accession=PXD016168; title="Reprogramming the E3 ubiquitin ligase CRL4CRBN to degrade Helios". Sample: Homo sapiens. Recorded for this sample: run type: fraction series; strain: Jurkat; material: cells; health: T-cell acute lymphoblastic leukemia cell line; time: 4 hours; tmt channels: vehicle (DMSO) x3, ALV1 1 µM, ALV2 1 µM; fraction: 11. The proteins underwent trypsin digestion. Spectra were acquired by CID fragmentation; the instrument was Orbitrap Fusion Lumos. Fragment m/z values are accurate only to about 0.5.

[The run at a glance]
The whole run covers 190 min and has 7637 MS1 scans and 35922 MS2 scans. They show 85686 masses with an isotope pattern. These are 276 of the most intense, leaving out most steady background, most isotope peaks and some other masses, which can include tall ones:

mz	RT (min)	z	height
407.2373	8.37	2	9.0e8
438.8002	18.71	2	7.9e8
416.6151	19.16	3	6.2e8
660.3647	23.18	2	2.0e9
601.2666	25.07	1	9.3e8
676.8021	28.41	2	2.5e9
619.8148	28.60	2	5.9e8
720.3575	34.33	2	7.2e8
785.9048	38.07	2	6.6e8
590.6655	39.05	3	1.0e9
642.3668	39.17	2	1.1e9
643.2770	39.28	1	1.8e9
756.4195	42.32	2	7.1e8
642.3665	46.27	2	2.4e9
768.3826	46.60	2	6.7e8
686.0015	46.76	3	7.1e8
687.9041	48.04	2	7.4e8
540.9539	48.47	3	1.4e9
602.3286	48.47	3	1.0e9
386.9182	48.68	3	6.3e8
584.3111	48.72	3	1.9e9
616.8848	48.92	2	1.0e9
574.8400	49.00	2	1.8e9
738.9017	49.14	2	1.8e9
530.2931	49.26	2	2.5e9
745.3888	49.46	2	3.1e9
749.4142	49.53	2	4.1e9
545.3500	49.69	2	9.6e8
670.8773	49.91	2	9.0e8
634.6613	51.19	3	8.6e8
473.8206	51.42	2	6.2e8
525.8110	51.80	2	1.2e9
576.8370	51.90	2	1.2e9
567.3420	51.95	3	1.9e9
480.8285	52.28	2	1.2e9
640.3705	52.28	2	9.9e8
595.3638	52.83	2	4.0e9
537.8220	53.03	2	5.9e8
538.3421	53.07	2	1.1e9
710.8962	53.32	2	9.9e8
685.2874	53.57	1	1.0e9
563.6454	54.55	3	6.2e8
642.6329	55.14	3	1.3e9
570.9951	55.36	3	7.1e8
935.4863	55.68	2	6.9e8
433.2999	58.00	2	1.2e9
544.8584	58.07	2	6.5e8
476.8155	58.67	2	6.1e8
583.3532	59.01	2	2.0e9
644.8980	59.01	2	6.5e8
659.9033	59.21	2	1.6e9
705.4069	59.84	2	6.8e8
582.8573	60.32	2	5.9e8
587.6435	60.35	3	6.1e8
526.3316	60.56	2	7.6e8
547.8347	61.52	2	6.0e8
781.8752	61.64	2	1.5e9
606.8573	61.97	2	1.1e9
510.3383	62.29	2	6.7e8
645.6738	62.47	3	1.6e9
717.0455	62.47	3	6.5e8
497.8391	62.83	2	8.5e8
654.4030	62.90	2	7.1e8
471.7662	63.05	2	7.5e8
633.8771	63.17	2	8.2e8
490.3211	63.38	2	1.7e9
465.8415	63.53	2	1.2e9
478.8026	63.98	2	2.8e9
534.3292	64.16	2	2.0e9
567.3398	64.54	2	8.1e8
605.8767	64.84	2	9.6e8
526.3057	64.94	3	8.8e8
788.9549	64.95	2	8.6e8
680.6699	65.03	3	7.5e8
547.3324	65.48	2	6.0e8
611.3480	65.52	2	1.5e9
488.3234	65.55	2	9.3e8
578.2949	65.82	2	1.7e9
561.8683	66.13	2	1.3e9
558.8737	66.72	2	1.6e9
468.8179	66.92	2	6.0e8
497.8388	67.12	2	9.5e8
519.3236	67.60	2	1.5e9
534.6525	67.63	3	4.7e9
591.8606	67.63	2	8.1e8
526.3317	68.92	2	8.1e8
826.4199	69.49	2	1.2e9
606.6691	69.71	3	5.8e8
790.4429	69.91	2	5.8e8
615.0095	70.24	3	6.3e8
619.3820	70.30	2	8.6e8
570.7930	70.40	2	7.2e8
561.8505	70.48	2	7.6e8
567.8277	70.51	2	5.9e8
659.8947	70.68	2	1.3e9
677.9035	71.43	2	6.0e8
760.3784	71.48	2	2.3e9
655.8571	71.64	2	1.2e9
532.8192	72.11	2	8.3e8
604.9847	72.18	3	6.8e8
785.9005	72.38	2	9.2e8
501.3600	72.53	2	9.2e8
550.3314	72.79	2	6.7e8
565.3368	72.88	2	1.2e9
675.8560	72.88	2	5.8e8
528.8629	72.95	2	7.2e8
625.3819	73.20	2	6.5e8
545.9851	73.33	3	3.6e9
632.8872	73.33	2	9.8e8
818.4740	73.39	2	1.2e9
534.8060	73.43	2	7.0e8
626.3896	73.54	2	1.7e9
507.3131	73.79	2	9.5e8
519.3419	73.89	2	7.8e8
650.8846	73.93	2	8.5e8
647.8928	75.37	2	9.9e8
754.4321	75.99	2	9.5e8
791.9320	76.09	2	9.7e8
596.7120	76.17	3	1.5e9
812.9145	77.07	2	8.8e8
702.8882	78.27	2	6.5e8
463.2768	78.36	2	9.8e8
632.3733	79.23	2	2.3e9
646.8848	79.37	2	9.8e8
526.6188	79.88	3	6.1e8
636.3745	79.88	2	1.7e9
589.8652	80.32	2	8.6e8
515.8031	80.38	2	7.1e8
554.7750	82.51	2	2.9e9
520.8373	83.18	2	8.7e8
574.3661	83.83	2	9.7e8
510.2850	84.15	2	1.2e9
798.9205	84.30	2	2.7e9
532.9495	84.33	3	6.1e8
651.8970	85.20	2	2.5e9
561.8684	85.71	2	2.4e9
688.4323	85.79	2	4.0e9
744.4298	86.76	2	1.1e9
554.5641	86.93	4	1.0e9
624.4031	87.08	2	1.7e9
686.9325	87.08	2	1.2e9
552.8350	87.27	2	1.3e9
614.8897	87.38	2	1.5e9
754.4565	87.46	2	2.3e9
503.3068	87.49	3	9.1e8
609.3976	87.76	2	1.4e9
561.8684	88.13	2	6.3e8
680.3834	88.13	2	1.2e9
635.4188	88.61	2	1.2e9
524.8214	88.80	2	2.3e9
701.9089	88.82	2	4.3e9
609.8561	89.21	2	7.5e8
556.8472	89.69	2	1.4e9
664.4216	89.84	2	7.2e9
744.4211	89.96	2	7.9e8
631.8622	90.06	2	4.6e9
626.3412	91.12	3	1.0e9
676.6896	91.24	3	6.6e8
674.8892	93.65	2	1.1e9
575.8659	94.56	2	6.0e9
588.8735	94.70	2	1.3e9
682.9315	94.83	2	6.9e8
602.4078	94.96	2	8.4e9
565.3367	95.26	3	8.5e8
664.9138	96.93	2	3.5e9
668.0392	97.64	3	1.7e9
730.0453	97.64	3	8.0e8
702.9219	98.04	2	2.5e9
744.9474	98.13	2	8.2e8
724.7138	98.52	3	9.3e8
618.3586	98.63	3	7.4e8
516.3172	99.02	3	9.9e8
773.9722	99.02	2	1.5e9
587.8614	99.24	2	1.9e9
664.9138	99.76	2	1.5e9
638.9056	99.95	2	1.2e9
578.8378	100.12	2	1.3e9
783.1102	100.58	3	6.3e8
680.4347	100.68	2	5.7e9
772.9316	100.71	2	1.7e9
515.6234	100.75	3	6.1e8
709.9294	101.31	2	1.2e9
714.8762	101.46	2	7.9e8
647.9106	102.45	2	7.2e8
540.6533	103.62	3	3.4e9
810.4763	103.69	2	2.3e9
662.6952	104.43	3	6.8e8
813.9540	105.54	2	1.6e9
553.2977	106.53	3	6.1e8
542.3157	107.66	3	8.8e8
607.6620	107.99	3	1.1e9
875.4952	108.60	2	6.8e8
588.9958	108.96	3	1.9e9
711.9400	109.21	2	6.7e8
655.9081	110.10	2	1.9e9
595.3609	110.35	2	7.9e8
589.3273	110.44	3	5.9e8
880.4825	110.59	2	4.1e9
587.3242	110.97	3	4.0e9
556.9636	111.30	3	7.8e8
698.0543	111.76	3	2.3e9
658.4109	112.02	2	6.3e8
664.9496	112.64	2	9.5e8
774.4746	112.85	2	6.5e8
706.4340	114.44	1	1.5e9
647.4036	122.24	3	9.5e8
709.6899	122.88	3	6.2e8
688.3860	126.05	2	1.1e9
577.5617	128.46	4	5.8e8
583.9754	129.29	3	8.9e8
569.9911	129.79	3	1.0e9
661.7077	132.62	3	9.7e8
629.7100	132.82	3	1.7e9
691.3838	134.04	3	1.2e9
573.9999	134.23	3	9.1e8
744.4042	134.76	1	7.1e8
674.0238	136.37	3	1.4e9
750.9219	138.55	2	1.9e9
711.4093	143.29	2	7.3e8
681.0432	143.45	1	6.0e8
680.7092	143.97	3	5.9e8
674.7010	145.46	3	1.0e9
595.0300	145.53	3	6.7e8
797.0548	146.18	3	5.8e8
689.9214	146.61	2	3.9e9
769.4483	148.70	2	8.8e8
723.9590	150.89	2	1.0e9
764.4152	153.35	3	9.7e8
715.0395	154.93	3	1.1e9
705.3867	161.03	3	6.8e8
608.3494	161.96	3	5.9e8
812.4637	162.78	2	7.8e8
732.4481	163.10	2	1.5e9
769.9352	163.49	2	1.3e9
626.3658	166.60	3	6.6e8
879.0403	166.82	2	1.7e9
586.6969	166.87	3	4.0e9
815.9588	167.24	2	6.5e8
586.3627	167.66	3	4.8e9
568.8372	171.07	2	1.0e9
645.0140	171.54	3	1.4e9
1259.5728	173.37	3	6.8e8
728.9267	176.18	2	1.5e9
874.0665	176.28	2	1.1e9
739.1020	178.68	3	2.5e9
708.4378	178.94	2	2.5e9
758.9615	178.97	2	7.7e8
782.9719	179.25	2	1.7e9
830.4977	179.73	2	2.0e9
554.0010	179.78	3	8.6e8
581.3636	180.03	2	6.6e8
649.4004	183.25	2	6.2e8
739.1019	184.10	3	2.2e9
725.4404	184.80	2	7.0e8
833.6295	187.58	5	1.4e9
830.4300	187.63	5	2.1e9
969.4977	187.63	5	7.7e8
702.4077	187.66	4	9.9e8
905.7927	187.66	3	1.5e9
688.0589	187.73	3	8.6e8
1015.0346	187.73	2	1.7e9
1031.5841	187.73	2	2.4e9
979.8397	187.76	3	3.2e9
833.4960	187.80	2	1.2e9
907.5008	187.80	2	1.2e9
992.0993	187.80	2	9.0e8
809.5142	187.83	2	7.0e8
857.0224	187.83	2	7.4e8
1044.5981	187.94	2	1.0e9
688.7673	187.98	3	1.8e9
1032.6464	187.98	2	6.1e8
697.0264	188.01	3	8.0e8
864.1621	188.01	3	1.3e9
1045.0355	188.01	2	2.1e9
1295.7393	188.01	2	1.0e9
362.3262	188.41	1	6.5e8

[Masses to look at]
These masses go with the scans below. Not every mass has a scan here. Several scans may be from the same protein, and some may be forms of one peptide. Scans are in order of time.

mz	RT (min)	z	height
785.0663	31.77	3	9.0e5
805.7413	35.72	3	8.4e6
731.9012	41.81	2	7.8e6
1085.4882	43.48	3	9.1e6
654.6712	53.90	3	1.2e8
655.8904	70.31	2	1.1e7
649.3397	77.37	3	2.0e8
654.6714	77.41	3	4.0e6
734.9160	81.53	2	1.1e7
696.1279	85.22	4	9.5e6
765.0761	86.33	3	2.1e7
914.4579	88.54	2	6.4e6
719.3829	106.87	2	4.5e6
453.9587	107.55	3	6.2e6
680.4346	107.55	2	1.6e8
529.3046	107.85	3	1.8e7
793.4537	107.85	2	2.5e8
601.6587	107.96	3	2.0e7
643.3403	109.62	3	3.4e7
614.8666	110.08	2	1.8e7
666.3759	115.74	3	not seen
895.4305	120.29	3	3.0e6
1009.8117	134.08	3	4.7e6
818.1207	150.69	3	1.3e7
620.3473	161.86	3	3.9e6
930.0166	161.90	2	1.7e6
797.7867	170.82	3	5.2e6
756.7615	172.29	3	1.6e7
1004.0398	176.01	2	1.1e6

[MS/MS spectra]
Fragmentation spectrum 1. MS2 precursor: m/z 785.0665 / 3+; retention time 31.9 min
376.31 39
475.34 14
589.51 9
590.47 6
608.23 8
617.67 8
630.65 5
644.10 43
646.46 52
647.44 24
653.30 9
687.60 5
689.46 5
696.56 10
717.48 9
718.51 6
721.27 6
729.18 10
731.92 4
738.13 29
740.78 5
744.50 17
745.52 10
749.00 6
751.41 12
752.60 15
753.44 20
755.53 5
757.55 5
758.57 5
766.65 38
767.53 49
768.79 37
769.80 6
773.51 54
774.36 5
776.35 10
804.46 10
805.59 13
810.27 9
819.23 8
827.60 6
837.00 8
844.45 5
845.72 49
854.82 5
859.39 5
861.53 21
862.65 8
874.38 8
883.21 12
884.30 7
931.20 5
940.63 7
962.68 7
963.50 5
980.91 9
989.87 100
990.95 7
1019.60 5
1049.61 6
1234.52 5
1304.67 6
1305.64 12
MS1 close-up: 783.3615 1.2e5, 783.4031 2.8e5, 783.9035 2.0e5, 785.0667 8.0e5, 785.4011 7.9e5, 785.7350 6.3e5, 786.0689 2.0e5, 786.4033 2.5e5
Explained peaks:
* 376.31 = y1 +K[TMT6plex]
* 475.34 = y2 +V
* 589.51 = y3 +N
* 646.46 = y4 +G
* 717.48 = y5 +A
* 804.46 = y6 +S
* 861.53 = y7 +G
* 962.68 = y8 +T
* 1049.61 = y9 +S
* 805.59 = y15^2
* 744.50 = b5
* 1304.67 = b11
* 653.30 = b11^2
* 696.56 = b12^2 +S
* 883.21 = b17^2
* 989.87 = b19^2 +NV
* 644.10 = b11-H2O^2
* 738.13 = b13-H2O^2
* 766.65 = b14-H2O^2
* 845.72 = b16-H2O^2
* 647.44 = y4 13C
* 745.52 = b5 13C
* 862.65 = y7 13C
* 963.50 = y8 13C
Putative peptide: [TMT6plex]-SDQALNC[Carbamidomethyl]GGTASTGSAGNVK[TMT6plex] 99%
Source protein: Regulatory factor X-associated protein (RFXAP, O00287)

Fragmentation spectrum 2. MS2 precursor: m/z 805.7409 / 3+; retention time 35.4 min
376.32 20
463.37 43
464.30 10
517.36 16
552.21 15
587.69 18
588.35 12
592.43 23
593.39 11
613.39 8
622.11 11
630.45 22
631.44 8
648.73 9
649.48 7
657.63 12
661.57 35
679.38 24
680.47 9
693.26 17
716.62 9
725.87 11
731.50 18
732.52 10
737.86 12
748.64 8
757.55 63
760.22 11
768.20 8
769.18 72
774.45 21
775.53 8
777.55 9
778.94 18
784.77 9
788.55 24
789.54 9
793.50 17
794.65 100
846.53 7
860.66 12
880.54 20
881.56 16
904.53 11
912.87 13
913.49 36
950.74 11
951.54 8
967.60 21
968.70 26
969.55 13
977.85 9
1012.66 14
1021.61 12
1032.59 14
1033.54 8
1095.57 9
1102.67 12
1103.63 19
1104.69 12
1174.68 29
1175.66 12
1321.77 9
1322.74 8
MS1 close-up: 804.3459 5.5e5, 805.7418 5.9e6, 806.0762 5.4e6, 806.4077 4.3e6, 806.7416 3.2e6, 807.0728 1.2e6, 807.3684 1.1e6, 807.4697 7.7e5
Explained peaks:
* 376.32 = y1 +K[TMT6plex]
* 463.37 = y2 +S
* 592.43 = y3 +E
* 679.38 = y4 +S
* 793.50 = y5 +N
* 880.54 = y6 +S
* 967.60 = y7 +S
* 1095.57 = y8 +Q
* 622.11 = y9^2 +M[Oxidation]
* 657.63 = y10^2 +A
* 757.55 = y12^2 +EA
* 517.36 = b3 +[TMT6plex]-STV
* 630.45 = b4 +L
* 731.50 = b5 +T
* 1102.67 = b9
* 587.69 = b10^2 +A
* 464.30 = y2 13C
* 593.39 = y3 13C
* 631.44 = b4 13C
* 680.47 = y4 13C
* 732.52 = b5 13C
Putative peptide: [TMT6plex]-STVLTNGEAAM[Oxidation]QSSNSESK[TMT6plex] 99%
Source protein: ATP-dependent RNA helicase DDX18 (DDX18, Q9NVP1)

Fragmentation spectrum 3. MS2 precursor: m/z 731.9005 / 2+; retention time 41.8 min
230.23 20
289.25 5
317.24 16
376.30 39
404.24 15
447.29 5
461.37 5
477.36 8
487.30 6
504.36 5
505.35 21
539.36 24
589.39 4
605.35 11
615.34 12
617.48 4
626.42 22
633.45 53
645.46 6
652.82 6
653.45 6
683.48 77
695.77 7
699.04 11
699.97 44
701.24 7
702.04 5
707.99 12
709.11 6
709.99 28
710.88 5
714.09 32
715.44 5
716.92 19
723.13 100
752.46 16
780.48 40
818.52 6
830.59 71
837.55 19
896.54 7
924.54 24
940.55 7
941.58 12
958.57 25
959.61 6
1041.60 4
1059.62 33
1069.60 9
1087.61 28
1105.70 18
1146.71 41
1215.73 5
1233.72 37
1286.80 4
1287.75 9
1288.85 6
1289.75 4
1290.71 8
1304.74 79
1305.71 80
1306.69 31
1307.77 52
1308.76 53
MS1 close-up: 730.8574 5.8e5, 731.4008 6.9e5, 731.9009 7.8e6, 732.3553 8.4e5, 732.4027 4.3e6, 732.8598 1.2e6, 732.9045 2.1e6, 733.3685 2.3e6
Explained peaks:
* 539.36 = y2 +YK[TMT6plex]
* 626.42 = y3 +S
* 683.48 = y4 +G
* 830.59 = y5 +F
* 958.57 = y6 +Q
* 1059.62 = y7 +T
* 1146.71 = y8 +S
* 317.24 = b1 +[TMT6plex]-S
* 404.24 = b2 +S
* 505.35 = b3 +T
* 633.45 = b4 +Q
* 780.48 = b5 +F
* 837.55 = b6 +G
* 924.54 = b7 +S
* 1087.61 = b8 +Y
* 940.55 = y6-H2O
* 941.58 = y6-NH3
* 1041.60 = y7-H2O
* 487.30 = b3-H2O
* 615.34 = b4-H2O
* 1069.60 = b8-H2O
* 289.25 = a1
* 477.36 = a3
* 752.46 = a5
* 896.54 = a7
* 376.30 = y1 or a2
* 723.13 = precursor-H2O^2
* 959.61 = y6 13C
Putative peptide: [TMT6plex]-SSTQFGSYK[TMT6plex] 99%
Source protein: Guanine nucleotide exchange factor subunit RIC1 (RIC1, Q4ADV7)

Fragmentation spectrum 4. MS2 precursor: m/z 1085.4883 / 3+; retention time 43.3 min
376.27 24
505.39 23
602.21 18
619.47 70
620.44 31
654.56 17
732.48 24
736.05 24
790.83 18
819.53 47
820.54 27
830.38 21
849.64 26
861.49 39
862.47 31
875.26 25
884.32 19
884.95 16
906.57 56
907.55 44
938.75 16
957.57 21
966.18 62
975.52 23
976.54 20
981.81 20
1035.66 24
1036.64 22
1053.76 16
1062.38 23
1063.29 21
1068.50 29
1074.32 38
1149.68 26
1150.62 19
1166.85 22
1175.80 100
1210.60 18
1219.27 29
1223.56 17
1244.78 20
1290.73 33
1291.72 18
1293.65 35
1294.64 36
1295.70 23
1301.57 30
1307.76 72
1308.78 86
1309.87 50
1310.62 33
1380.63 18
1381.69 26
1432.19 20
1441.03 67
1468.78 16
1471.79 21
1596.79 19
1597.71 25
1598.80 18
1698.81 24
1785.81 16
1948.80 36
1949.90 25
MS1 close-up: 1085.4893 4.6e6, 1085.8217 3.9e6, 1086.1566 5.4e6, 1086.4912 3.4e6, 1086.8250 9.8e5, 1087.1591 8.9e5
Explained peaks:
* 376.27 = y1 +K[TMT6plex]
* 505.39 = y2 +E
* 619.47 = y3 +N
* 732.48 = y4 +L
* 819.53 = y5 +S
* 906.57 = y6 +S
* 1035.66 = y7 +E
* 1149.68 = y8 +N
* 1307.76 = y10 +GT
* 654.56 = y10^2
* 736.05 = y11^2 +Y
* 830.38 = y13^2 +TS
* 981.81 = y16^2 +SSE
* 861.49 = b5
* 975.52 = b6 +N
* 1293.65 = b9 +SC[Carbamidomethyl]A
* 1380.63 = b10 +S
* 1596.79 = b12 +SE
* 849.64 = b13^2 +T
* 1053.76 = b17^2
* 1290.73 = y10-NH3
* 957.57 = b6-H2O
* 620.44 = y3 13C
* 820.54 = y5 13C
* 1150.62 = y8 13C
* 1291.72 = y10-NH3 13C
Putative peptide: [TMT6plex]-DQEC[Carbamidomethyl]VNSC[Carbamidomethyl]ASSETSYGTNESSLNEK[TMT6plex] 99%
Source protein: Zinc finger FYVE domain-containing protein 16 (ZFYVE16, Q7Z3T8)

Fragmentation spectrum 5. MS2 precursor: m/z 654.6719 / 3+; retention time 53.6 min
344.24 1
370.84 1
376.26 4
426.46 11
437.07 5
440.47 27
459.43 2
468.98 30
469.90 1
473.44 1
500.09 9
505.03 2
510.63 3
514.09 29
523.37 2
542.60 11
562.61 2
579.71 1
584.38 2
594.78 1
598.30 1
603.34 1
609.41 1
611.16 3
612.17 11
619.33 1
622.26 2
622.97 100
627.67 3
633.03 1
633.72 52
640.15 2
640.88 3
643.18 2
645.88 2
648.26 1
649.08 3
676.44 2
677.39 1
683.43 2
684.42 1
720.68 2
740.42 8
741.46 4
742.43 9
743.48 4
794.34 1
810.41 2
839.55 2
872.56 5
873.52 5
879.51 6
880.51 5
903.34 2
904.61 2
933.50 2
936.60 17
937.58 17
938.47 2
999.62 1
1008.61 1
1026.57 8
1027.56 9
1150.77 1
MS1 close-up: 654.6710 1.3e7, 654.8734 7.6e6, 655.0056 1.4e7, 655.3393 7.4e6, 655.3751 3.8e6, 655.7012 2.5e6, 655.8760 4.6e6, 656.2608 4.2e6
Explained peaks:
* 376.26 = y1 +K[TMT6plex]
* 740.42 = y4 +GC[Carbamidomethyl]M[Oxidation]
* 839.55 = y5 +V
* 936.60 = y6 +P
* 468.98 = y6^2
* 542.60 = y7^2 +F
* 742.43 = b5
* 879.51 = b6 +H
* 440.47 = b6^2
* 1026.57 = b7 +F
* 514.09 = b7^2
* 562.61 = b8^2 +P
* 612.17 = b9^2 +V
* 741.46 = y4 13C
* 743.48 = b5 13C
Putative peptide: [TMT6plex]-NPVSDHFPVGC[Carbamidomethyl]M[Oxidation]K[TMT6plex] 99%
Source protein: Ribosomal RNA small subunit methyltransferase NEP1 (EMG1, Q92979)

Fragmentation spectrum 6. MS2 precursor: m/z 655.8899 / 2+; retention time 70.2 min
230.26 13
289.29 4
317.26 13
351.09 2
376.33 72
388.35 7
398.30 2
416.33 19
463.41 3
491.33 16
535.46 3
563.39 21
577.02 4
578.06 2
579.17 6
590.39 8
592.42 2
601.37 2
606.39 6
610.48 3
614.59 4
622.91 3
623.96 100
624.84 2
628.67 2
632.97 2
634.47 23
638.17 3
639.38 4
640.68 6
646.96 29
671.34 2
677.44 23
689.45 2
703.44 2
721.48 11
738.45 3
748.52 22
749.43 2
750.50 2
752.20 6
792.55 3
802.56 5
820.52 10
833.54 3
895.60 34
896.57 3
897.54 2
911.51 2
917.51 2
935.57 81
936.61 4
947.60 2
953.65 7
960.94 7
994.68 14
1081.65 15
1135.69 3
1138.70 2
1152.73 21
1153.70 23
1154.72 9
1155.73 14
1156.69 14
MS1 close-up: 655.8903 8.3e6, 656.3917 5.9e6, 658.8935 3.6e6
Explained peaks:
* 376.33 = y1 +K[TMT6plex]
* 491.33 = y2 +D
* 590.39 = y3 +V
* 677.44 = y4 +S
* 748.52 = y5 +A
* 895.60 = y6 +F
* 994.68 = y7 +V
* 317.26 = b1 +[TMT6plex]-S
* 416.33 = b2 +V
* 563.39 = b3 +F
* 634.47 = b4 +A
* 721.48 = b5 +S
* 820.52 = b6 +V
* 935.57 = b7 +D
* 398.30 = b2-H2O
* 703.44 = b5-H2O
* 802.56 = b6-H2O
* 917.51 = b7-H2O
* 289.29 = a1
* 388.35 = a2
* 535.46 = a3
* 606.39 = a4
* 792.55 = a6
* 646.96 = precursor-H2O^2
* 749.43 = y5 13C
* 896.57 = y6 13C
* 936.61 = b7 13C
Putative peptide: [TMT6plex]-SVFASVDK[TMT6plex] 99%
Source protein: Protein CLEC16A (CLEC16A, Q2KHT3)

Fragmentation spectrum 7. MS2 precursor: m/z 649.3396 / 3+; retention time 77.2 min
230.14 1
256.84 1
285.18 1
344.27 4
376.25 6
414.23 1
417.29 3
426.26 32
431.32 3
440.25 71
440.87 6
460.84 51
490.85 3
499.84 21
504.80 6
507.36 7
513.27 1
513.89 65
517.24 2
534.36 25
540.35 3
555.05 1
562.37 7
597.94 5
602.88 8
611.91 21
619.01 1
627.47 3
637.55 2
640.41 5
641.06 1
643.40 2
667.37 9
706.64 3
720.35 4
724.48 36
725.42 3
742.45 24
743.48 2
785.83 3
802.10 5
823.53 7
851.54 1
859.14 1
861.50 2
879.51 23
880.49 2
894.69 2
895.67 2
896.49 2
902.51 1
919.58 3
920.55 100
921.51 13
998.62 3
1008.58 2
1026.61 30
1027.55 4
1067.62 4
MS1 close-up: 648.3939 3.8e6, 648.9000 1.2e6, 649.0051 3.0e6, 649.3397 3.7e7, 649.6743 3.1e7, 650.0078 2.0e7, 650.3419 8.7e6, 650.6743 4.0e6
Compared with scan 5, the neutral mass is about 16.00 Da lighter. Shared peaks include scan 5's b5, b6, b6^2, b7, b7^2, b8^2, b9^2 and y1. Shifted by that mass, divided by the ion's charge: scan 5's y4 to 724.48, y5 to 823.53, y6 to 920.55, y6^2 to 460.84, y7^2 to 534.36.
Explained peaks:
* 376.25 = y1 +K[TMT6plex]
* 507.36 = y2 +M
* 667.37 = y3 +C[Carbamidomethyl]
* 724.48 = y4 +G
* 823.53 = y5 +V
* 920.55 = y6 +P
* 460.84 = y6^2
* 1067.62 = y7 +F
* 534.36 = y7^2
* 802.10 = y12^2
* 344.27 = b1 +[TMT6plex]-N
* 540.35 = b3 +PV
* 627.47 = b4 +S
* 742.45 = b5 +D
* 879.51 = b6 +H
* 440.25 = b6^2
* 1026.61 = b7 +F
* 513.89 = b7^2
* 562.37 = b8^2 +P
* 611.91 = b9^2 +V
* 640.41 = b10^2 +G
* 720.35 = b11^2 +C[Carbamidomethyl]
* 785.83 = b12^2 +M
* 431.32 = b6-H2O^2
* 504.80 = b7-H2O^2
* 743.48 = b5 13C
* 880.49 = b6 13C
* 921.51 = y6 13C
* 1027.55 = b7 13C
Putative peptide: [TMT6plex]-NPVSDHFPVGC[Carbamidomethyl]MK[TMT6plex] 99%
Source protein: Ribosomal RNA small subunit methyltransferase NEP1 (EMG1, Q92979)

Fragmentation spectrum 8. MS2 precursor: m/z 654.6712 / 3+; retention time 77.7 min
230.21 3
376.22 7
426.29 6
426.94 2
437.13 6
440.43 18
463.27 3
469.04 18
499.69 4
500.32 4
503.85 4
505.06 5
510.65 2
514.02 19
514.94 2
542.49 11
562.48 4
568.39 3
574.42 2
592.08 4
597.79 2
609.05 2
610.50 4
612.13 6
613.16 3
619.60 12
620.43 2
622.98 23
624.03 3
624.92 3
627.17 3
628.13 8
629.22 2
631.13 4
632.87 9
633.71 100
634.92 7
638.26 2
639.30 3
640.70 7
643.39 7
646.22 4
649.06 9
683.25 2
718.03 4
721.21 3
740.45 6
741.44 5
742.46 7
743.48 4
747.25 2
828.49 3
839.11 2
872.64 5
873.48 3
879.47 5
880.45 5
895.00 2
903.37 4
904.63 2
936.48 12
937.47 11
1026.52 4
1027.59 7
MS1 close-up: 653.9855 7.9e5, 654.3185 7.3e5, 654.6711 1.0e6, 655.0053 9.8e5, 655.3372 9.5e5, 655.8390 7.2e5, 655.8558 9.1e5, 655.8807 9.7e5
The same precursor as scan 5, but 24 min later. The peaks in common include that scan's b6^2, b7, b7^2, y1, y4, y6, y6^2 and y7^2.
Explained peaks:
* 376.22 = y1 +K[TMT6plex]
* 683.25 = y3 +C[Carbamidomethyl]M[Oxidation]
* 740.45 = y4 +G
* 936.48 = y6 +PV
* 469.04 = y6^2
* 542.49 = y7^2 +F
* 742.46 = b5
* 879.47 = b6 +H
* 440.43 = b6^2
* 1026.52 = b7 +F
* 514.02 = b7^2
* 649.06 = precursor-H2O^3
* 743.48 = b5 13C
Putative peptide: [TMT6plex]-NPVSDHFPVGC[Carbamidomethyl]M[Oxidation]K[TMT6plex] 99%
Source protein: Ribosomal RNA small subunit methyltransferase NEP1 (EMG1, Q92979)

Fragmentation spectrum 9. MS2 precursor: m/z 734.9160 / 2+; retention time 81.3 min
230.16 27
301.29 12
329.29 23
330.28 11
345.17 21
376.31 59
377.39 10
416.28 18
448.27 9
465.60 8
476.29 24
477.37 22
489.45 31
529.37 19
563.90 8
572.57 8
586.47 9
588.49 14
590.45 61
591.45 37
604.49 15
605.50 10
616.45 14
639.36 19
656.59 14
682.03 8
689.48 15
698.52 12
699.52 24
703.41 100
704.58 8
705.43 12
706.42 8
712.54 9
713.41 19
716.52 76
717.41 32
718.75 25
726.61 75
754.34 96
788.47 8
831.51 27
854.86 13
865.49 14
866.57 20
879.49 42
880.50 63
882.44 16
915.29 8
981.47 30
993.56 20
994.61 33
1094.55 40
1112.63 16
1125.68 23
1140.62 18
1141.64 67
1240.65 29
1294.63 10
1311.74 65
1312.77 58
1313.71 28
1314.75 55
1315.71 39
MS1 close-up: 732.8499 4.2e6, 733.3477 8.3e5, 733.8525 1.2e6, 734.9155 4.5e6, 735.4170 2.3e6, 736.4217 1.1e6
Explained peaks:
* 376.31 = y1 +K[TMT6plex]
* 590.45 = y3 +LT
* 705.43 = y4 +D
* 865.49 = y5 +C[Carbamidomethyl]
* 993.56 = y6 +Q
* 1140.62 = y7 +F
* 329.29 = b1 +[TMT6plex]-V
* 476.29 = b2 +F
* 604.49 = b3 +Q
* 879.49 = b5 +C[Carbamidomethyl]D
* 586.47 = b3-H2O
* 301.29 = a1
* 448.27 = a2
* 377.39 = y1 13C
Putative peptide: [TMT6plex]-VFQC[Carbamidomethyl]DLTK[TMT6plex] 99%
Source protein: tRNA N(3)-cytidine methyltransferase METTL6 (METTL6, Q8TCB7)

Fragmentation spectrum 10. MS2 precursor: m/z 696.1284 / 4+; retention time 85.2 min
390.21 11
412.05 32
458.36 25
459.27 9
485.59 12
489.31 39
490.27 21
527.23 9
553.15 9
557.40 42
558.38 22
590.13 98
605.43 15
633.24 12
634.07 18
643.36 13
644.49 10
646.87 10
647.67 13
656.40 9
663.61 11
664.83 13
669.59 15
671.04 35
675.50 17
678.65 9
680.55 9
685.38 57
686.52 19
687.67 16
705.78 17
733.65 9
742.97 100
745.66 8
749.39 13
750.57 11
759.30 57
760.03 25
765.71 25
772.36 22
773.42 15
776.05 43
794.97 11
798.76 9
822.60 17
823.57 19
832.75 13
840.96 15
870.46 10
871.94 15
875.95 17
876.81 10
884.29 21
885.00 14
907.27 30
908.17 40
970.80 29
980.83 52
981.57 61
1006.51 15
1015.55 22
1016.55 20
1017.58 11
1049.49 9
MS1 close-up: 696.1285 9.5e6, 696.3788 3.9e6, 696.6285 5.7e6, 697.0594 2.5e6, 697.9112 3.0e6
Explained peaks:
* 458.36 = y4
* 557.40 = y5 +V
* 685.38 = y6 +Q
* 822.60 = y7 +H
* 412.05 = y7^2
* 884.29 = y15^2
* 590.13 = y15^3
* 671.04 = y18^3 +AGD
* 390.21 = b1 +[TMT6plex]-C[Carbamidomethyl]
* 489.31 = b2 +V
* 643.36 = b4 +PG
* 772.36 = b5 +E
* 1015.55 = b8 +AGD
* 759.30 = b11^2 +SGK[TMT6plex]
* 907.27 = b15^2
* 980.83 = b16^2 +F
* 459.27 = y4 13C
* 686.52 = y6 13C
Putative peptide: [TMT6plex]-C[Carbamidomethyl]VPGEAGDSGK[TMT6plex]PGAAFHQVGLLR 99%
Source protein: tRNA-specific adenosine deaminase 1 (ADAT1, Q9BUB4)

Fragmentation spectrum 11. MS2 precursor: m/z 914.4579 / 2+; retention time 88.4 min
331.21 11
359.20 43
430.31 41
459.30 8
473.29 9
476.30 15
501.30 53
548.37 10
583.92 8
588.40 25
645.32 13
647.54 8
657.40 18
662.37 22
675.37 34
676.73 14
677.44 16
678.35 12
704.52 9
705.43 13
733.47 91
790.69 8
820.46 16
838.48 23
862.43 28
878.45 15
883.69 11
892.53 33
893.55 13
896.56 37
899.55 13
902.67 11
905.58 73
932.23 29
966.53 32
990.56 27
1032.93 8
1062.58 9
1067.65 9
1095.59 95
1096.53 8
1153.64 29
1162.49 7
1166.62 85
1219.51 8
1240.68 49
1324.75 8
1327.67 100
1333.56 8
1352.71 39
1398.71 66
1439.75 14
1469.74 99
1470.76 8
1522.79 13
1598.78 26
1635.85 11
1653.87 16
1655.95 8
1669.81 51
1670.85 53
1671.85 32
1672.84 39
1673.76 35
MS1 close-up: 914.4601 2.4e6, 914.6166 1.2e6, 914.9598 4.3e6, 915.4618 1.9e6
Explained peaks:
* 476.30 = y4
* 662.37 = y5 +W
* 733.47 = y6 +A
* 862.43 = y7 +E
* 990.56 = y8 +Q
* 1153.64 = y9 +Y
* 1240.68 = y10 +S
* 1327.67 = y11 +S
* 1398.71 = y12 +A
* 1469.74 = y13 +A
* 359.20 = b1 +[TMT6plex]-E
* 430.31 = b2 +A
* 501.30 = b3 +A
* 588.40 = b4 +S
* 675.37 = b5 +S
* 838.48 = b6 +Y
* 966.53 = b7 +Q
* 1095.59 = b8 +E
* 1166.62 = b9 +A
* 1352.71 = b10 +W
* 1439.75 = b11 +S
* 1653.87 = b13 +TL
* 459.30 = y4-NH3
* 645.32 = y5-NH3
* 657.40 = b5-H2O
* 820.46 = b6-H2O
* 1522.79 = b12-H2O
* 1635.85 = b13-H2O
* 331.21 = a1
* 473.29 = a3
* 647.54 = a5
* 905.58 = precursor-H2O^2
* 1096.53 = b8 13C
* 1470.76 = y13 13C
Putative peptide: [TMT6plex]-EAASSYQEAWSTLR 99%
Source protein: tRNA-specific adenosine deaminase 1 (ADAT1, Q9BUB4)

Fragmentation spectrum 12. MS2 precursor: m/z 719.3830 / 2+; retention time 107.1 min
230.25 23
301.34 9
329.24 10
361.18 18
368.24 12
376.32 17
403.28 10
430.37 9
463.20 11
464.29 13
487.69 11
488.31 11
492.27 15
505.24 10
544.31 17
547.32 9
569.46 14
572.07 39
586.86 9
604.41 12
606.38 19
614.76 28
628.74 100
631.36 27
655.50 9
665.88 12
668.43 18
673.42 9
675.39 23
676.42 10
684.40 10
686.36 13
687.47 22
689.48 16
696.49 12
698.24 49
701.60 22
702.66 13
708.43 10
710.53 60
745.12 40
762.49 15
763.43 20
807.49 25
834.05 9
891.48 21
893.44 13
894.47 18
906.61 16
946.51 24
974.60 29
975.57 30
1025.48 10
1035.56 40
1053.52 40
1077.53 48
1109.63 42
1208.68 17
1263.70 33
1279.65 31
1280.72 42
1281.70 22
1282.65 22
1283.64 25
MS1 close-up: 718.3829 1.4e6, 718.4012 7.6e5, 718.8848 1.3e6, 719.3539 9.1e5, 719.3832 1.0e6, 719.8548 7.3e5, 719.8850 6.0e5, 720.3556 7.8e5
Explained peaks:
* 403.28 = y3 +VER
* 631.36 = y5 +VE
* 946.51 = y7 +WE
* 1109.63 = y8 +Y
* 329.24 = b1 +[TMT6plex]-V
* 492.27 = b2 +Y
* 807.49 = b4 +WE
* 906.61 = b5 +V
* 1035.56 = b6 +E
* 1263.70 = b8 +VE
* 301.34 = a1
* 464.29 = a2
* 710.53 = precursor-H2O^2
Putative peptide: [TMT6plex]-VYWEVEVER 99%
Source protein: Tripartite motif-containing protein 26 (TRIM26, Q12899)

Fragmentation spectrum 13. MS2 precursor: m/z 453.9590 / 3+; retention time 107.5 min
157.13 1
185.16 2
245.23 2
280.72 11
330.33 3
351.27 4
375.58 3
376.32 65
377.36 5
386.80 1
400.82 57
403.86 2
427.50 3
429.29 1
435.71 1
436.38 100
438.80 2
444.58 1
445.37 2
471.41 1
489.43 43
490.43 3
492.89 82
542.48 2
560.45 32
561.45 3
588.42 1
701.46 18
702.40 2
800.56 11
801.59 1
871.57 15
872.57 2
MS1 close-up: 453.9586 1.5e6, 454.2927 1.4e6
Explained peaks:
* 376.32 = y1 +K[TMT6plex]
* 489.43 = y2 +L
* 245.23 = y2^2
* 560.45 = y3 +A
* 280.72 = y3^2
* 330.33 = y4^2 +V
* 588.42 = b4
* 701.46 = b5 +L
* 351.27 = b5^2
* 800.56 = b6 +V
* 400.82 = b6^2
* 871.57 = b7 +A
* 436.38 = b7^2
* 492.89 = b8^2 +L
* 542.48 = y3-H2O
* 427.50 = b7-H2O^2
* 377.36 = y1 13C
* 490.43 = y2 13C
* 561.45 = y3 13C
* 702.40 = b5 13C
* 801.59 = b6 13C
* 872.57 = b7 13C
Putative peptide: [TMT6plex]-VSGDLVALK[TMT6plex] 99%
Source protein: Mitogen-activated protein kinase kinase kinase kinase 1 (MAP4K1, Q92918)

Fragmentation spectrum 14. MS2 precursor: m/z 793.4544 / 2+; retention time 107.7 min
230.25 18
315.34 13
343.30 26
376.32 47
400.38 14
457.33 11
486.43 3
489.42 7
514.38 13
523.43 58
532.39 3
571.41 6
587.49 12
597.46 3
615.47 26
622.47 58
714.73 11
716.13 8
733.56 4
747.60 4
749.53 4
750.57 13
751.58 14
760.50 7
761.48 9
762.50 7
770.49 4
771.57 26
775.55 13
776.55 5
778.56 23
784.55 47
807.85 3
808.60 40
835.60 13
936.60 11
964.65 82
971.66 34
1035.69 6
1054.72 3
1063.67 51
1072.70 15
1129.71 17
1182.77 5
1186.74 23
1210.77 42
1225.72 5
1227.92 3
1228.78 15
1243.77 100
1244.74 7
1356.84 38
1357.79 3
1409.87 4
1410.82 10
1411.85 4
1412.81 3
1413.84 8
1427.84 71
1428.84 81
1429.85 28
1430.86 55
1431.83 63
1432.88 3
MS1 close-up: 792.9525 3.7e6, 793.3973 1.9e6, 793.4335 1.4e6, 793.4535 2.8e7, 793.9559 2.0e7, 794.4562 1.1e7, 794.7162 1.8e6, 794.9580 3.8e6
Explained peaks:
* 376.32 = y1 +K[TMT6plex]
* 523.43 = y2 +F
* 622.47 = y3 +V
* 751.58 = y4 +E
* 808.60 = y5 +G
* 971.66 = y6 +Y
* 1072.70 = y7 +T
* 1129.71 = y8 +G
* 1186.74 = y9 +G
* 1243.77 = y10 +G
* 343.30 = b1 +[TMT6plex]-L
* 400.38 = b2 +G
* 457.33 = b3 +G
* 514.38 = b4 +G
* 615.47 = b5 +T
* 778.56 = b6 +Y
* 835.60 = b7 +G
* 964.65 = b8 +E
* 1063.67 = b9 +V
* 1210.77 = b10 +F
* 733.56 = y4-H2O
* 1054.72 = y7-H2O
* 1225.72 = y10-H2O
* 597.46 = b5-H2O
* 760.50 = b6-H2O
* 315.34 = a1
* 587.49 = a5
* 750.57 = a6
* 936.60 = a8
* 1035.69 = a9
* 1182.77 = a10
* 784.55 = precursor-H2O^2
* 1244.74 = y10 13C
Putative peptide: [TMT6plex]-LGGGTYGEVFK[TMT6plex] 99%
Source protein: Mitogen-activated protein kinase kinase kinase kinase 1 (MAP4K1, Q92918)

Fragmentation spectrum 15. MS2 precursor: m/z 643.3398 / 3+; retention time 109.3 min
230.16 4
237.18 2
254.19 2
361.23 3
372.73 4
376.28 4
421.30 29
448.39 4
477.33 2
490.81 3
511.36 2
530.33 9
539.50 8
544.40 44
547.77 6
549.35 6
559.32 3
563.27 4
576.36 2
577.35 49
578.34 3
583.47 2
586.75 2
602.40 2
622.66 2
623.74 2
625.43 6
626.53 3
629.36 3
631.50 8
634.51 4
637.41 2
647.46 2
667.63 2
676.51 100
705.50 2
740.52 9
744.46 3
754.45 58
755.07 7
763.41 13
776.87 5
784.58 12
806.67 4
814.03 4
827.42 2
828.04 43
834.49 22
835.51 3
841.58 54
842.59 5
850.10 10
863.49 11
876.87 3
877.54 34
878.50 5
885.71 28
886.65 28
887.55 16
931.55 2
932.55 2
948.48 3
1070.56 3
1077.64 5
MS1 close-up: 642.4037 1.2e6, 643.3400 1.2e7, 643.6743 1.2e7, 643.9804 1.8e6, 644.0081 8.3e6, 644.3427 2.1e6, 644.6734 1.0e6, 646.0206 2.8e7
Explained peaks:
* 421.30 = y3 +FVR
* 647.46 = y5 +PE
* 744.46 = y6 +P
* 372.73 = y6^2
* 841.58 = y7 +P
* 547.77 = y9^2 +PR
* 676.51 = y11^2 +WA
* 784.58 = y13^2 +SE
* 361.23 = b1 +[TMT6plex]-M
* 448.39 = b2 +S
* 577.35 = b3 +E
* 763.41 = b4 +W
* 834.49 = b5 +A
* 931.55 = b6 +P
* 544.40 = b7^2 +R
* 754.45 = b11^2
* 828.04 = b12^2 +F
* 877.54 = b13^2 +V
* 629.36 = y5-H2O
* 1077.64 = y9-NH3
* 559.32 = b3-H2O
* 1070.56 = b7-NH3
* 549.35 = a3
* 578.34 = b3 13C
* 835.51 = b5 13C
* 842.59 = y7 13C
Putative peptide: [TMT6plex]-MSEWAPRPPPEFVR 99%
Source protein: PRKR-interacting protein 1 (PRKRIP1, Q9H875)

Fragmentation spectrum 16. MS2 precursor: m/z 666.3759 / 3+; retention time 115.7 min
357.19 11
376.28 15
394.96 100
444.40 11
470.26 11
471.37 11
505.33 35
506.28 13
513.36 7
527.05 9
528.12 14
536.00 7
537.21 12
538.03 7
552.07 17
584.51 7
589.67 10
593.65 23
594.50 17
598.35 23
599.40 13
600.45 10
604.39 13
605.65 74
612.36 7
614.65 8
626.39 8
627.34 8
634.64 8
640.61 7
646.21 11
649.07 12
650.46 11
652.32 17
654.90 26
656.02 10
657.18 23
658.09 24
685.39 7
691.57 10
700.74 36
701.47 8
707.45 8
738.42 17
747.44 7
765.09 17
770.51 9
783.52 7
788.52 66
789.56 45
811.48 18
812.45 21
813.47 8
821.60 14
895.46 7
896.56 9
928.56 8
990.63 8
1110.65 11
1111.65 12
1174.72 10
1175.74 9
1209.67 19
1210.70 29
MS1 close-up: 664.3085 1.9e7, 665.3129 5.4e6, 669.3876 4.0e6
Explained peaks:
* 376.28 = y1 +K[TMT6plex]
* 505.33 = y2 +E
* 604.39 = y3 +V
* 788.52 = y5 +PS
* 394.96 = y5^2
* 444.40 = y6^2 +V
* 552.07 = y8^2 +SQ
* 657.18 = y10^2 +PI
* 700.74 = y11^2 +S
* 357.19 = b3 +NEI
* 470.26 = b4 +I
* 598.35 = b5 +Q
* 685.39 = b6 +S
* 895.46 = b8 +PI
* 1110.65 = b10 +SQ
* 1209.67 = b11 +V
* 605.65 = b11^2
* 811.48 = b15^2
* 770.51 = y5-H2O
* 691.57 = y4 or y11-H2O^2
* 506.28 = y2 13C
Putative peptide: NEIIQSPISQVPSVEK[TMT6plex] 99%
Source protein: Zinc finger FYVE domain-containing protein 16 (ZFYVE16, Q7Z3T8)

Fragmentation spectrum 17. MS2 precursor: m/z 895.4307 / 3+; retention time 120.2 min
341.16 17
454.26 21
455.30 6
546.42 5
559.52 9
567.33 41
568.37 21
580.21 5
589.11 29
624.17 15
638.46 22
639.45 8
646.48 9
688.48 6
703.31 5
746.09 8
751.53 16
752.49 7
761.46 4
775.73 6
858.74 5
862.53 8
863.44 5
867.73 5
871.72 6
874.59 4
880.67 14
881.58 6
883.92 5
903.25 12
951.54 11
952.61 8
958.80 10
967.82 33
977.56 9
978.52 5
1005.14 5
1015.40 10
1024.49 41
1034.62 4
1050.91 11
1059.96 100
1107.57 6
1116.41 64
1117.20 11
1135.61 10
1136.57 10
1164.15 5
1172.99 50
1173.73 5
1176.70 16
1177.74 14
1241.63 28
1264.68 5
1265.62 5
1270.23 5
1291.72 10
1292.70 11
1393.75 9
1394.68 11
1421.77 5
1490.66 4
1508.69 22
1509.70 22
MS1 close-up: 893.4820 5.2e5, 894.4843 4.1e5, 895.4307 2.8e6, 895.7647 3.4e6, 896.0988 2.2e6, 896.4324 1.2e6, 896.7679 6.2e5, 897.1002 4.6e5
Explained peaks: none
Putative peptide: not identified

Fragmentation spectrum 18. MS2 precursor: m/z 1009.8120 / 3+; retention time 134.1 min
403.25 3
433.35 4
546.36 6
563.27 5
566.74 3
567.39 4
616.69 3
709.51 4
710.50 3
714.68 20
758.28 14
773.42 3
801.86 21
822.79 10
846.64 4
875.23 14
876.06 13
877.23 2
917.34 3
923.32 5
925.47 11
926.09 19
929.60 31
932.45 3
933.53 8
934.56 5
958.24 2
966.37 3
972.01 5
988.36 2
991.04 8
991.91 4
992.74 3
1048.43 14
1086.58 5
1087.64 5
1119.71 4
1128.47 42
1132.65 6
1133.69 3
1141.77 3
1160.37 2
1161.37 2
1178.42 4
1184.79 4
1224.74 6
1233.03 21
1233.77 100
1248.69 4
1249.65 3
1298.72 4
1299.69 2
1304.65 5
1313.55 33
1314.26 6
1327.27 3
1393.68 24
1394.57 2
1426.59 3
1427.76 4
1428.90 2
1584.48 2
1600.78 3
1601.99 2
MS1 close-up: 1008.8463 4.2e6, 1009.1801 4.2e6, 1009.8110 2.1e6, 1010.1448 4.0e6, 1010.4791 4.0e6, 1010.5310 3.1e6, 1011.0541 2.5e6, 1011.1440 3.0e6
Explained peaks:
* 433.35 = y2 +GK[TMT6plex]
* 546.36 = y3 +L
* 709.51 = y4 +Y
* 846.64 = y5 +H
* 1132.65 = y8 +AQS
* 1427.76 = y11 +PVV
* 714.68 = y11^2
* 758.28 = y12^2 +S
* 801.86 = y13^2 +S
* 875.23 = y14^2 +F
* 925.47 = y15^2 +T
* 991.04 = y16^2 +M
* 1128.47 = y18^2 +C[Carbamidomethyl]N
* 1184.79 = y19^2 +I
* 822.79 = y20^3 +P
* 1313.55 = y21^2 +C[Carbamidomethyl]
* 929.60 = y22^3 +C[Carbamidomethyl]
* 403.25 = b3 +NQC[Carbamidomethyl]
* 563.27 = b4 +C[Carbamidomethyl]
* 773.42 = b6 +PI
* 1178.42 = b9 +C[Carbamidomethyl]NM
* 1426.59 = b11 +TF
* 1600.78 = b13 +SS
* 1161.37 = b9-NH3
* 1048.43 = y17^2 or b18^2
* 1133.69 = y8 13C
* 1428.90 = y11 13C
Putative peptide: NQC[Carbamidomethyl]C[Carbamidomethyl]PIC[Carbamidomethyl]NMTFSSPVVAQSHYLGK[TMT6plex] 99%
Source protein: Zinc finger protein 346 (ZNF346, Q9UL40)

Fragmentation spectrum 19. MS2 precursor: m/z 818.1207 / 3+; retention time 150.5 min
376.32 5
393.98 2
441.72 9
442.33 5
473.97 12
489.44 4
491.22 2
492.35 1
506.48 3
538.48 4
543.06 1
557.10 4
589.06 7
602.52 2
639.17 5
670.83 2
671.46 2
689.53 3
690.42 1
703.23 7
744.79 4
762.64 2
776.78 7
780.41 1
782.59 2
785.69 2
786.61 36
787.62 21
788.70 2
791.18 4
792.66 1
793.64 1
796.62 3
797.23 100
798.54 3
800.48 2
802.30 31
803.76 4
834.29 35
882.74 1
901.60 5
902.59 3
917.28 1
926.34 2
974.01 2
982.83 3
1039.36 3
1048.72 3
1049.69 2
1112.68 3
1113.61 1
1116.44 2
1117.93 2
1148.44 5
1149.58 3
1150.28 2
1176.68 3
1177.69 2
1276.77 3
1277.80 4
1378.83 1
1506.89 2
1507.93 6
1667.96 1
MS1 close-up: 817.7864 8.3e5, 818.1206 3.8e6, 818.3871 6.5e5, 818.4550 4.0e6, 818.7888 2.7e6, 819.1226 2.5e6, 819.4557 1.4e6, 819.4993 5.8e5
Explained peaks:
* 376.32 = y1 +K[TMT6plex]
* 489.44 = y2 +L
* 602.52 = y3 +L
* 786.61 = y5 +PS
* 393.98 = y5^2
* 901.60 = y6 +D
* 1048.72 = y7 +F
* 1276.77 = y9 +PM
* 639.17 = y9^2
* 1506.89 = y11 +ET
* 473.97 = b4^2
* 538.48 = b5^2 +E
* 1176.68 = b6 +T
* 589.06 = b6^2
* 834.29 = b10^2
* 982.83 = b13^2 +PSL
* 671.46 = y4-H2O
* 787.62 = y5 13C
* 902.59 = y6 13C
* 1049.69 = y7 13C
Putative peptide: [TMT6plex]-M[Oxidation]K[TMT6plex]PDETPMFDPSLLK[TMT6plex] 99%
Source protein: Glucosamine 6-phosphate N-acetyltransferase (GNPNAT1, Q96EK6)

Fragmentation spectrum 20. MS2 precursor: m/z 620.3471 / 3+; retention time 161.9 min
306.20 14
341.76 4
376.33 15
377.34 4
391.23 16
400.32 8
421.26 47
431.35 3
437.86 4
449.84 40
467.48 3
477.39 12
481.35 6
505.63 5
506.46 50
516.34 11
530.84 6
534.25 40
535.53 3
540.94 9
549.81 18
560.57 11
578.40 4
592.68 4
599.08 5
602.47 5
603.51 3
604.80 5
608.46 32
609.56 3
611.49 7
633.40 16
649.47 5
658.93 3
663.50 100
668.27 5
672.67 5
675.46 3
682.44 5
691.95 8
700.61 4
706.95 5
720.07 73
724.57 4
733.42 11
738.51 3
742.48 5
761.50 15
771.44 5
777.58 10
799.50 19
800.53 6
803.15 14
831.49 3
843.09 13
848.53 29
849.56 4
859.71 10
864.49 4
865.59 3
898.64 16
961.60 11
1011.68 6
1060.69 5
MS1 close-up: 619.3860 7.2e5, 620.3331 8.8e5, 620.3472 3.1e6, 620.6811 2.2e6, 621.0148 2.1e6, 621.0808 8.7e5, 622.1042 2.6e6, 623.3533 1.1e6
Explained peaks:
* 306.20 = y2 +MR
* 421.26 = y3 +D
* 534.25 = y4 +I
* 633.40 = y5 +V
* 761.50 = y6 +Q
* 848.53 = y7 +S
* 961.60 = y8 +I
* 481.35 = y8^2
* 1060.69 = y9 +V
* 530.84 = y9^2
* 516.34 = b3 +[TMT6plex]-ASQ
* 799.50 = b6 +PSV
* 898.64 = b7 +V
* 449.84 = b7^2
* 1011.68 = b8 +I
* 506.46 = b8^2
* 549.81 = b9^2 +S
* 663.50 = b11^2 +QV
* 720.07 = b12^2 +I
* 777.58 = b13^2 +D
* 843.09 = b14^2 +M
* 831.49 = y7-NH3
* 682.44 = b5-H2O
* 540.94 = b9-H2O^2
* 800.53 = b6 13C
* 849.56 = y7 13C
Putative peptide: [TMT6plex]-ASQPSVVISQVIDMR 99%
Source protein: Serine/threonine-protein kinase MRCK alpha (CDC42BPA, Q5VT25)

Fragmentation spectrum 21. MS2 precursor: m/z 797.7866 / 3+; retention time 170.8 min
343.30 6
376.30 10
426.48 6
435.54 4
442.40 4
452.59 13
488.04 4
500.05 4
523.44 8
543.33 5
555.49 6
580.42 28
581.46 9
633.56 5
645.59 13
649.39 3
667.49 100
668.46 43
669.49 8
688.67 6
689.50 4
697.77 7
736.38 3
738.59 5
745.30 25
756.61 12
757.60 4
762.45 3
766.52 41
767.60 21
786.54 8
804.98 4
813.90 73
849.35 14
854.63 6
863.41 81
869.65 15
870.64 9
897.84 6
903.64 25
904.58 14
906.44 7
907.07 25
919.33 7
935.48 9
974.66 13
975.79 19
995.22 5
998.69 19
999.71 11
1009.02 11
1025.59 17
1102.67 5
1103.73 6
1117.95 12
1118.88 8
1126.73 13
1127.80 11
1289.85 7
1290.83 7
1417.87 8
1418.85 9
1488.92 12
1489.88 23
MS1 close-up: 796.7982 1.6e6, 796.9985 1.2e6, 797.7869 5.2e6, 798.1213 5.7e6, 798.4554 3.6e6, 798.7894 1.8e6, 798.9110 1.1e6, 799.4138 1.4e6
Explained peaks:
* 376.30 = y1 +K[TMT6plex]
* 523.44 = y2 +F
* 580.42 = y3 +G
* 667.49 = y4 +S
* 766.52 = y5 +V
* 903.64 = y6 +H
* 452.59 = y6^2
* 974.66 = y7 +A
* 488.04 = y7^2
* 1102.67 = y8 +Q
* 633.56 = y9^2 +Y
* 919.33 = y14^2
* 975.79 = y15^2 +L
* 343.30 = b1 +[TMT6plex]-I
* 442.40 = b2 +V
* 555.49 = b3 +L
* 756.61 = b5 +NS
* 869.65 = b6 +I
* 998.69 = b7 +E
* 1126.73 = b8 +Q
* 1289.85 = b9 +Y
* 645.59 = b9^2
* 1417.87 = b10 +Q
* 1488.92 = b11 +A
* 745.30 = b11^2
* 813.90 = b12^2 +H
* 863.41 = b13^2 +V
* 935.48 = b15^2 +SG
* 1009.02 = b16^2 +F
* 649.39 = y4-H2O
* 738.59 = b5-H2O
* 581.46 = y3 13C
* 668.46 = y4 13C
* 757.60 = b5 13C
* 767.60 = y5 13C
* 870.64 = b6 13C
* 904.58 = y6 13C
* 999.71 = b7 13C
* 1127.80 = b8 13C
Putative peptide: [TMT6plex]-IVLNSIEQYQAHVSGFK[TMT6plex] 99%
Source protein: Zinc finger protein 346 (ZNF346, Q9UL40)

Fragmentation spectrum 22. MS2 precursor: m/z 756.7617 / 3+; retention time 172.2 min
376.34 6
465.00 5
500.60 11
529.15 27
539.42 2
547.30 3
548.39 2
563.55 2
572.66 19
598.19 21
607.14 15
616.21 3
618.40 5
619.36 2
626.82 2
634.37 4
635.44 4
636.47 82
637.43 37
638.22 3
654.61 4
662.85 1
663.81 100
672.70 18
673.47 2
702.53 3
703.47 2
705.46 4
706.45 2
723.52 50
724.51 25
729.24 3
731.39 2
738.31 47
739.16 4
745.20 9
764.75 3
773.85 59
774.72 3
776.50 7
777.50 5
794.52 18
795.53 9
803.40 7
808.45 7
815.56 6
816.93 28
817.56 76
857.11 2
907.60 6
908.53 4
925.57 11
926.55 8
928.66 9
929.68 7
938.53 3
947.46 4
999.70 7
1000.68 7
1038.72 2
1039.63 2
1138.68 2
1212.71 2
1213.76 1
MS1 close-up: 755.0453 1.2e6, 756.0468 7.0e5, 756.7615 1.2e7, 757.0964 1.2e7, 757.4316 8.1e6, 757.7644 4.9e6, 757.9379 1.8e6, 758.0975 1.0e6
Explained peaks:
* 376.34 = y1 +K[TMT6plex]
* 539.42 = y2 +Y
* 636.47 = y3 +P
* 723.52 = y4 +S
* 794.52 = y5 +A
* 925.57 = y6 +M
* 702.53 = b6
* 815.56 = b7 +L
* 928.66 = b8 +L
* 999.70 = b9 +A
* 500.60 = b9^2
* 529.15 = b10^2 +G
* 572.66 = b11^2 +S
* 672.70 = b13^2 +SL
* 738.31 = b14^2 +M
* 773.85 = b15^2 +A
* 816.93 = b16^2 +S
* 705.46 = y4-H2O
* 776.50 = y5-H2O
* 907.60 = y6-H2O
* 607.14 = y9^2 or b12-H2O^2
* 637.43 = y3 13C
* 706.45 = y4-H2O 13C
* 724.51 = y4 13C
* 795.53 = y5 13C
* 926.55 = y6 13C
* 929.68 = b8 13C
Putative peptide: [TMT6plex]-GASGTVLLAGSSLMASPYK[TMT6plex] 99%
Source protein: Ubinuclein-1 (UBN1, Q9NPG3)

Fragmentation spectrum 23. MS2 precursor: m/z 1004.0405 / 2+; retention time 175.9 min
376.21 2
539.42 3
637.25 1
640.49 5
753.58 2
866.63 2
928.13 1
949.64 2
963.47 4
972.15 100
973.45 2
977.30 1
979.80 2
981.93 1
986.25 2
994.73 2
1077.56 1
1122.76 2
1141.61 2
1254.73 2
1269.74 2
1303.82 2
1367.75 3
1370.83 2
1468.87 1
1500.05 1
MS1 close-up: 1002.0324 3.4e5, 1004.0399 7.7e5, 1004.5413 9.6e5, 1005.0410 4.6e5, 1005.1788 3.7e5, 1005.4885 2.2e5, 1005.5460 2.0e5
Explained peaks:
* 539.42 = y2 +YK[TMT6plex]
* 640.49 = y3 +T
* 753.58 = y4 +I
* 866.63 = y5 +L
* 994.73 = y6 +Q
* 1141.61 = b7
* 1254.73 = b8 +L
* 1367.75 = b9 +I
Putative peptide: [TMT6plex]-M[Oxidation]METFQQLITYK[TMT6plex] 65% / [TMT6plex]-MM[Oxidation]ETFQQLITYK[TMT6plex] 30%
Localization is not certain.
Source protein: Ubiquitin-protein ligase E3A (UBE3A, Q05086)

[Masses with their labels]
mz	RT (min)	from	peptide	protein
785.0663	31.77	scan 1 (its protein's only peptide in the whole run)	[TMT6plex]-SDQALNC[Carbamidomethyl]GGTASTGSAGNVK[TMT6plex]	RFXAP (rests on one peptide)
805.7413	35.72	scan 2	[TMT6plex]-STVLTNGEAAM[Oxidation]QSSNSESK[TMT6plex]	DDX18
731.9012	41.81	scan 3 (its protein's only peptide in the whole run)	[TMT6plex]-SSTQFGSYK[TMT6plex]	RIC1 (rests on one peptide)
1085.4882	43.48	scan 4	[TMT6plex]-DQEC[Carbamidomethyl]VNSC[Carbamidomethyl]ASSETSYGTNESSLNEK[TMT6plex]	ZFYVE16
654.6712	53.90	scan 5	[TMT6plex]-NPVSDHFPVGC[Carbamidomethyl]M[Oxidation]K[TMT6plex]	EMG1
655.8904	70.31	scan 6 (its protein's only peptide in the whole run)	[TMT6plex]-SVFASVDK[TMT6plex]	CLEC16A (rests on one peptide)
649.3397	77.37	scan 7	[TMT6plex]-NPVSDHFPVGC[Carbamidomethyl]MK[TMT6plex]	EMG1
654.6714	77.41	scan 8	[TMT6plex]-NPVSDHFPVGC[Carbamidomethyl]M[Oxidation]K[TMT6plex]	EMG1
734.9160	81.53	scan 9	[TMT6plex]-VFQC[Carbamidomethyl]DLTK[TMT6plex]	METTL6
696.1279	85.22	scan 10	[TMT6plex]-C[Carbamidomethyl]VPGEAGDSGK[TMT6plex]PGAAFHQVGLLR	ADAT1
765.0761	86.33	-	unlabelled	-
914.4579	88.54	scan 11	[TMT6plex]-EAASSYQEAWSTLR	ADAT1
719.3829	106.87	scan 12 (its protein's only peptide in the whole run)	[TMT6plex]-VYWEVEVER	TRIM26 (rests on one peptide)
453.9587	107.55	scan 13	[TMT6plex]-VSGDLVALK[TMT6plex]	MAP4K1
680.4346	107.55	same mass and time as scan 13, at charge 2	[TMT6plex]-VSGDLVALK[TMT6plex]	MAP4K1
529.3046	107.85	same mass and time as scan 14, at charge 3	[TMT6plex]-LGGGTYGEVFK[TMT6plex]	MAP4K1
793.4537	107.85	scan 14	[TMT6plex]-LGGGTYGEVFK[TMT6plex]	MAP4K1
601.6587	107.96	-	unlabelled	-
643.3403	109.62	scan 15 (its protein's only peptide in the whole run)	[TMT6plex]-MSEWAPRPPPEFVR	PRKRIP1 (rests on one peptide)
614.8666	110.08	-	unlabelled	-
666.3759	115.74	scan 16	NEIIQSPISQVPSVEK[TMT6plex]	ZFYVE16
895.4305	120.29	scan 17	unlabelled	-
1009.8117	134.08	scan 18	NQC[Carbamidomethyl]C[Carbamidomethyl]PIC[Carbamidomethyl]NMTFSSPVVAQSHYLGK[TMT6plex]	ZNF346
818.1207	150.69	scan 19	[TMT6plex]-M[Oxidation]K[TMT6plex]PDETPMFDPSLLK[TMT6plex]	GNPNAT1
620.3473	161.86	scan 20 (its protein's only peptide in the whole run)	[TMT6plex]-ASQPSVVISQVIDMR	CDC42BPA (rests on one peptide)
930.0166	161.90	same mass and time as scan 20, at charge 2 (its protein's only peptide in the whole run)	[TMT6plex]-ASQPSVVISQVIDMR	CDC42BPA (rests on one peptide)
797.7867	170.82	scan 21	[TMT6plex]-IVLNSIEQYQAHVSGFK[TMT6plex]	ZNF346
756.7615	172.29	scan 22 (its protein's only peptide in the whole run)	[TMT6plex]-GASGTVLLAGSSLMASPYK[TMT6plex]	UBN1 (rests on one peptide)
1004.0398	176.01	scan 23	[TMT6plex]-M[Oxidation]METFQQLITYK[TMT6plex] (site uncertain)	UBE3A

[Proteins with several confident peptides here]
- Scans 4 and 16: 2 peptides of Zinc finger FYVE domain-containing protein 16 (ZFYVE16, Q7Z3T8). These scans cover residues 59-83 and 934-949 of its 1539 residues.
- Scans 10 and 11: 2 peptides of tRNA-specific adenosine deaminase 1 (ADAT1, Q9BUB4). These scans cover residues 263-285 and 471-484 of its 502 residues.
- Scans 13 and 14: 2 peptides of Mitogen-activated protein kinase kinase kinase kinase 1 (MAP4K1, Q92918). These scans cover residues 23-33 and 38-46 of its 833 residues.
- Scans 18 and 21: 2 peptides of Zinc finger protein 346 (ZNF346, Q9UL40). These scans cover residues 133-156 and 246-262 of its 294 residues.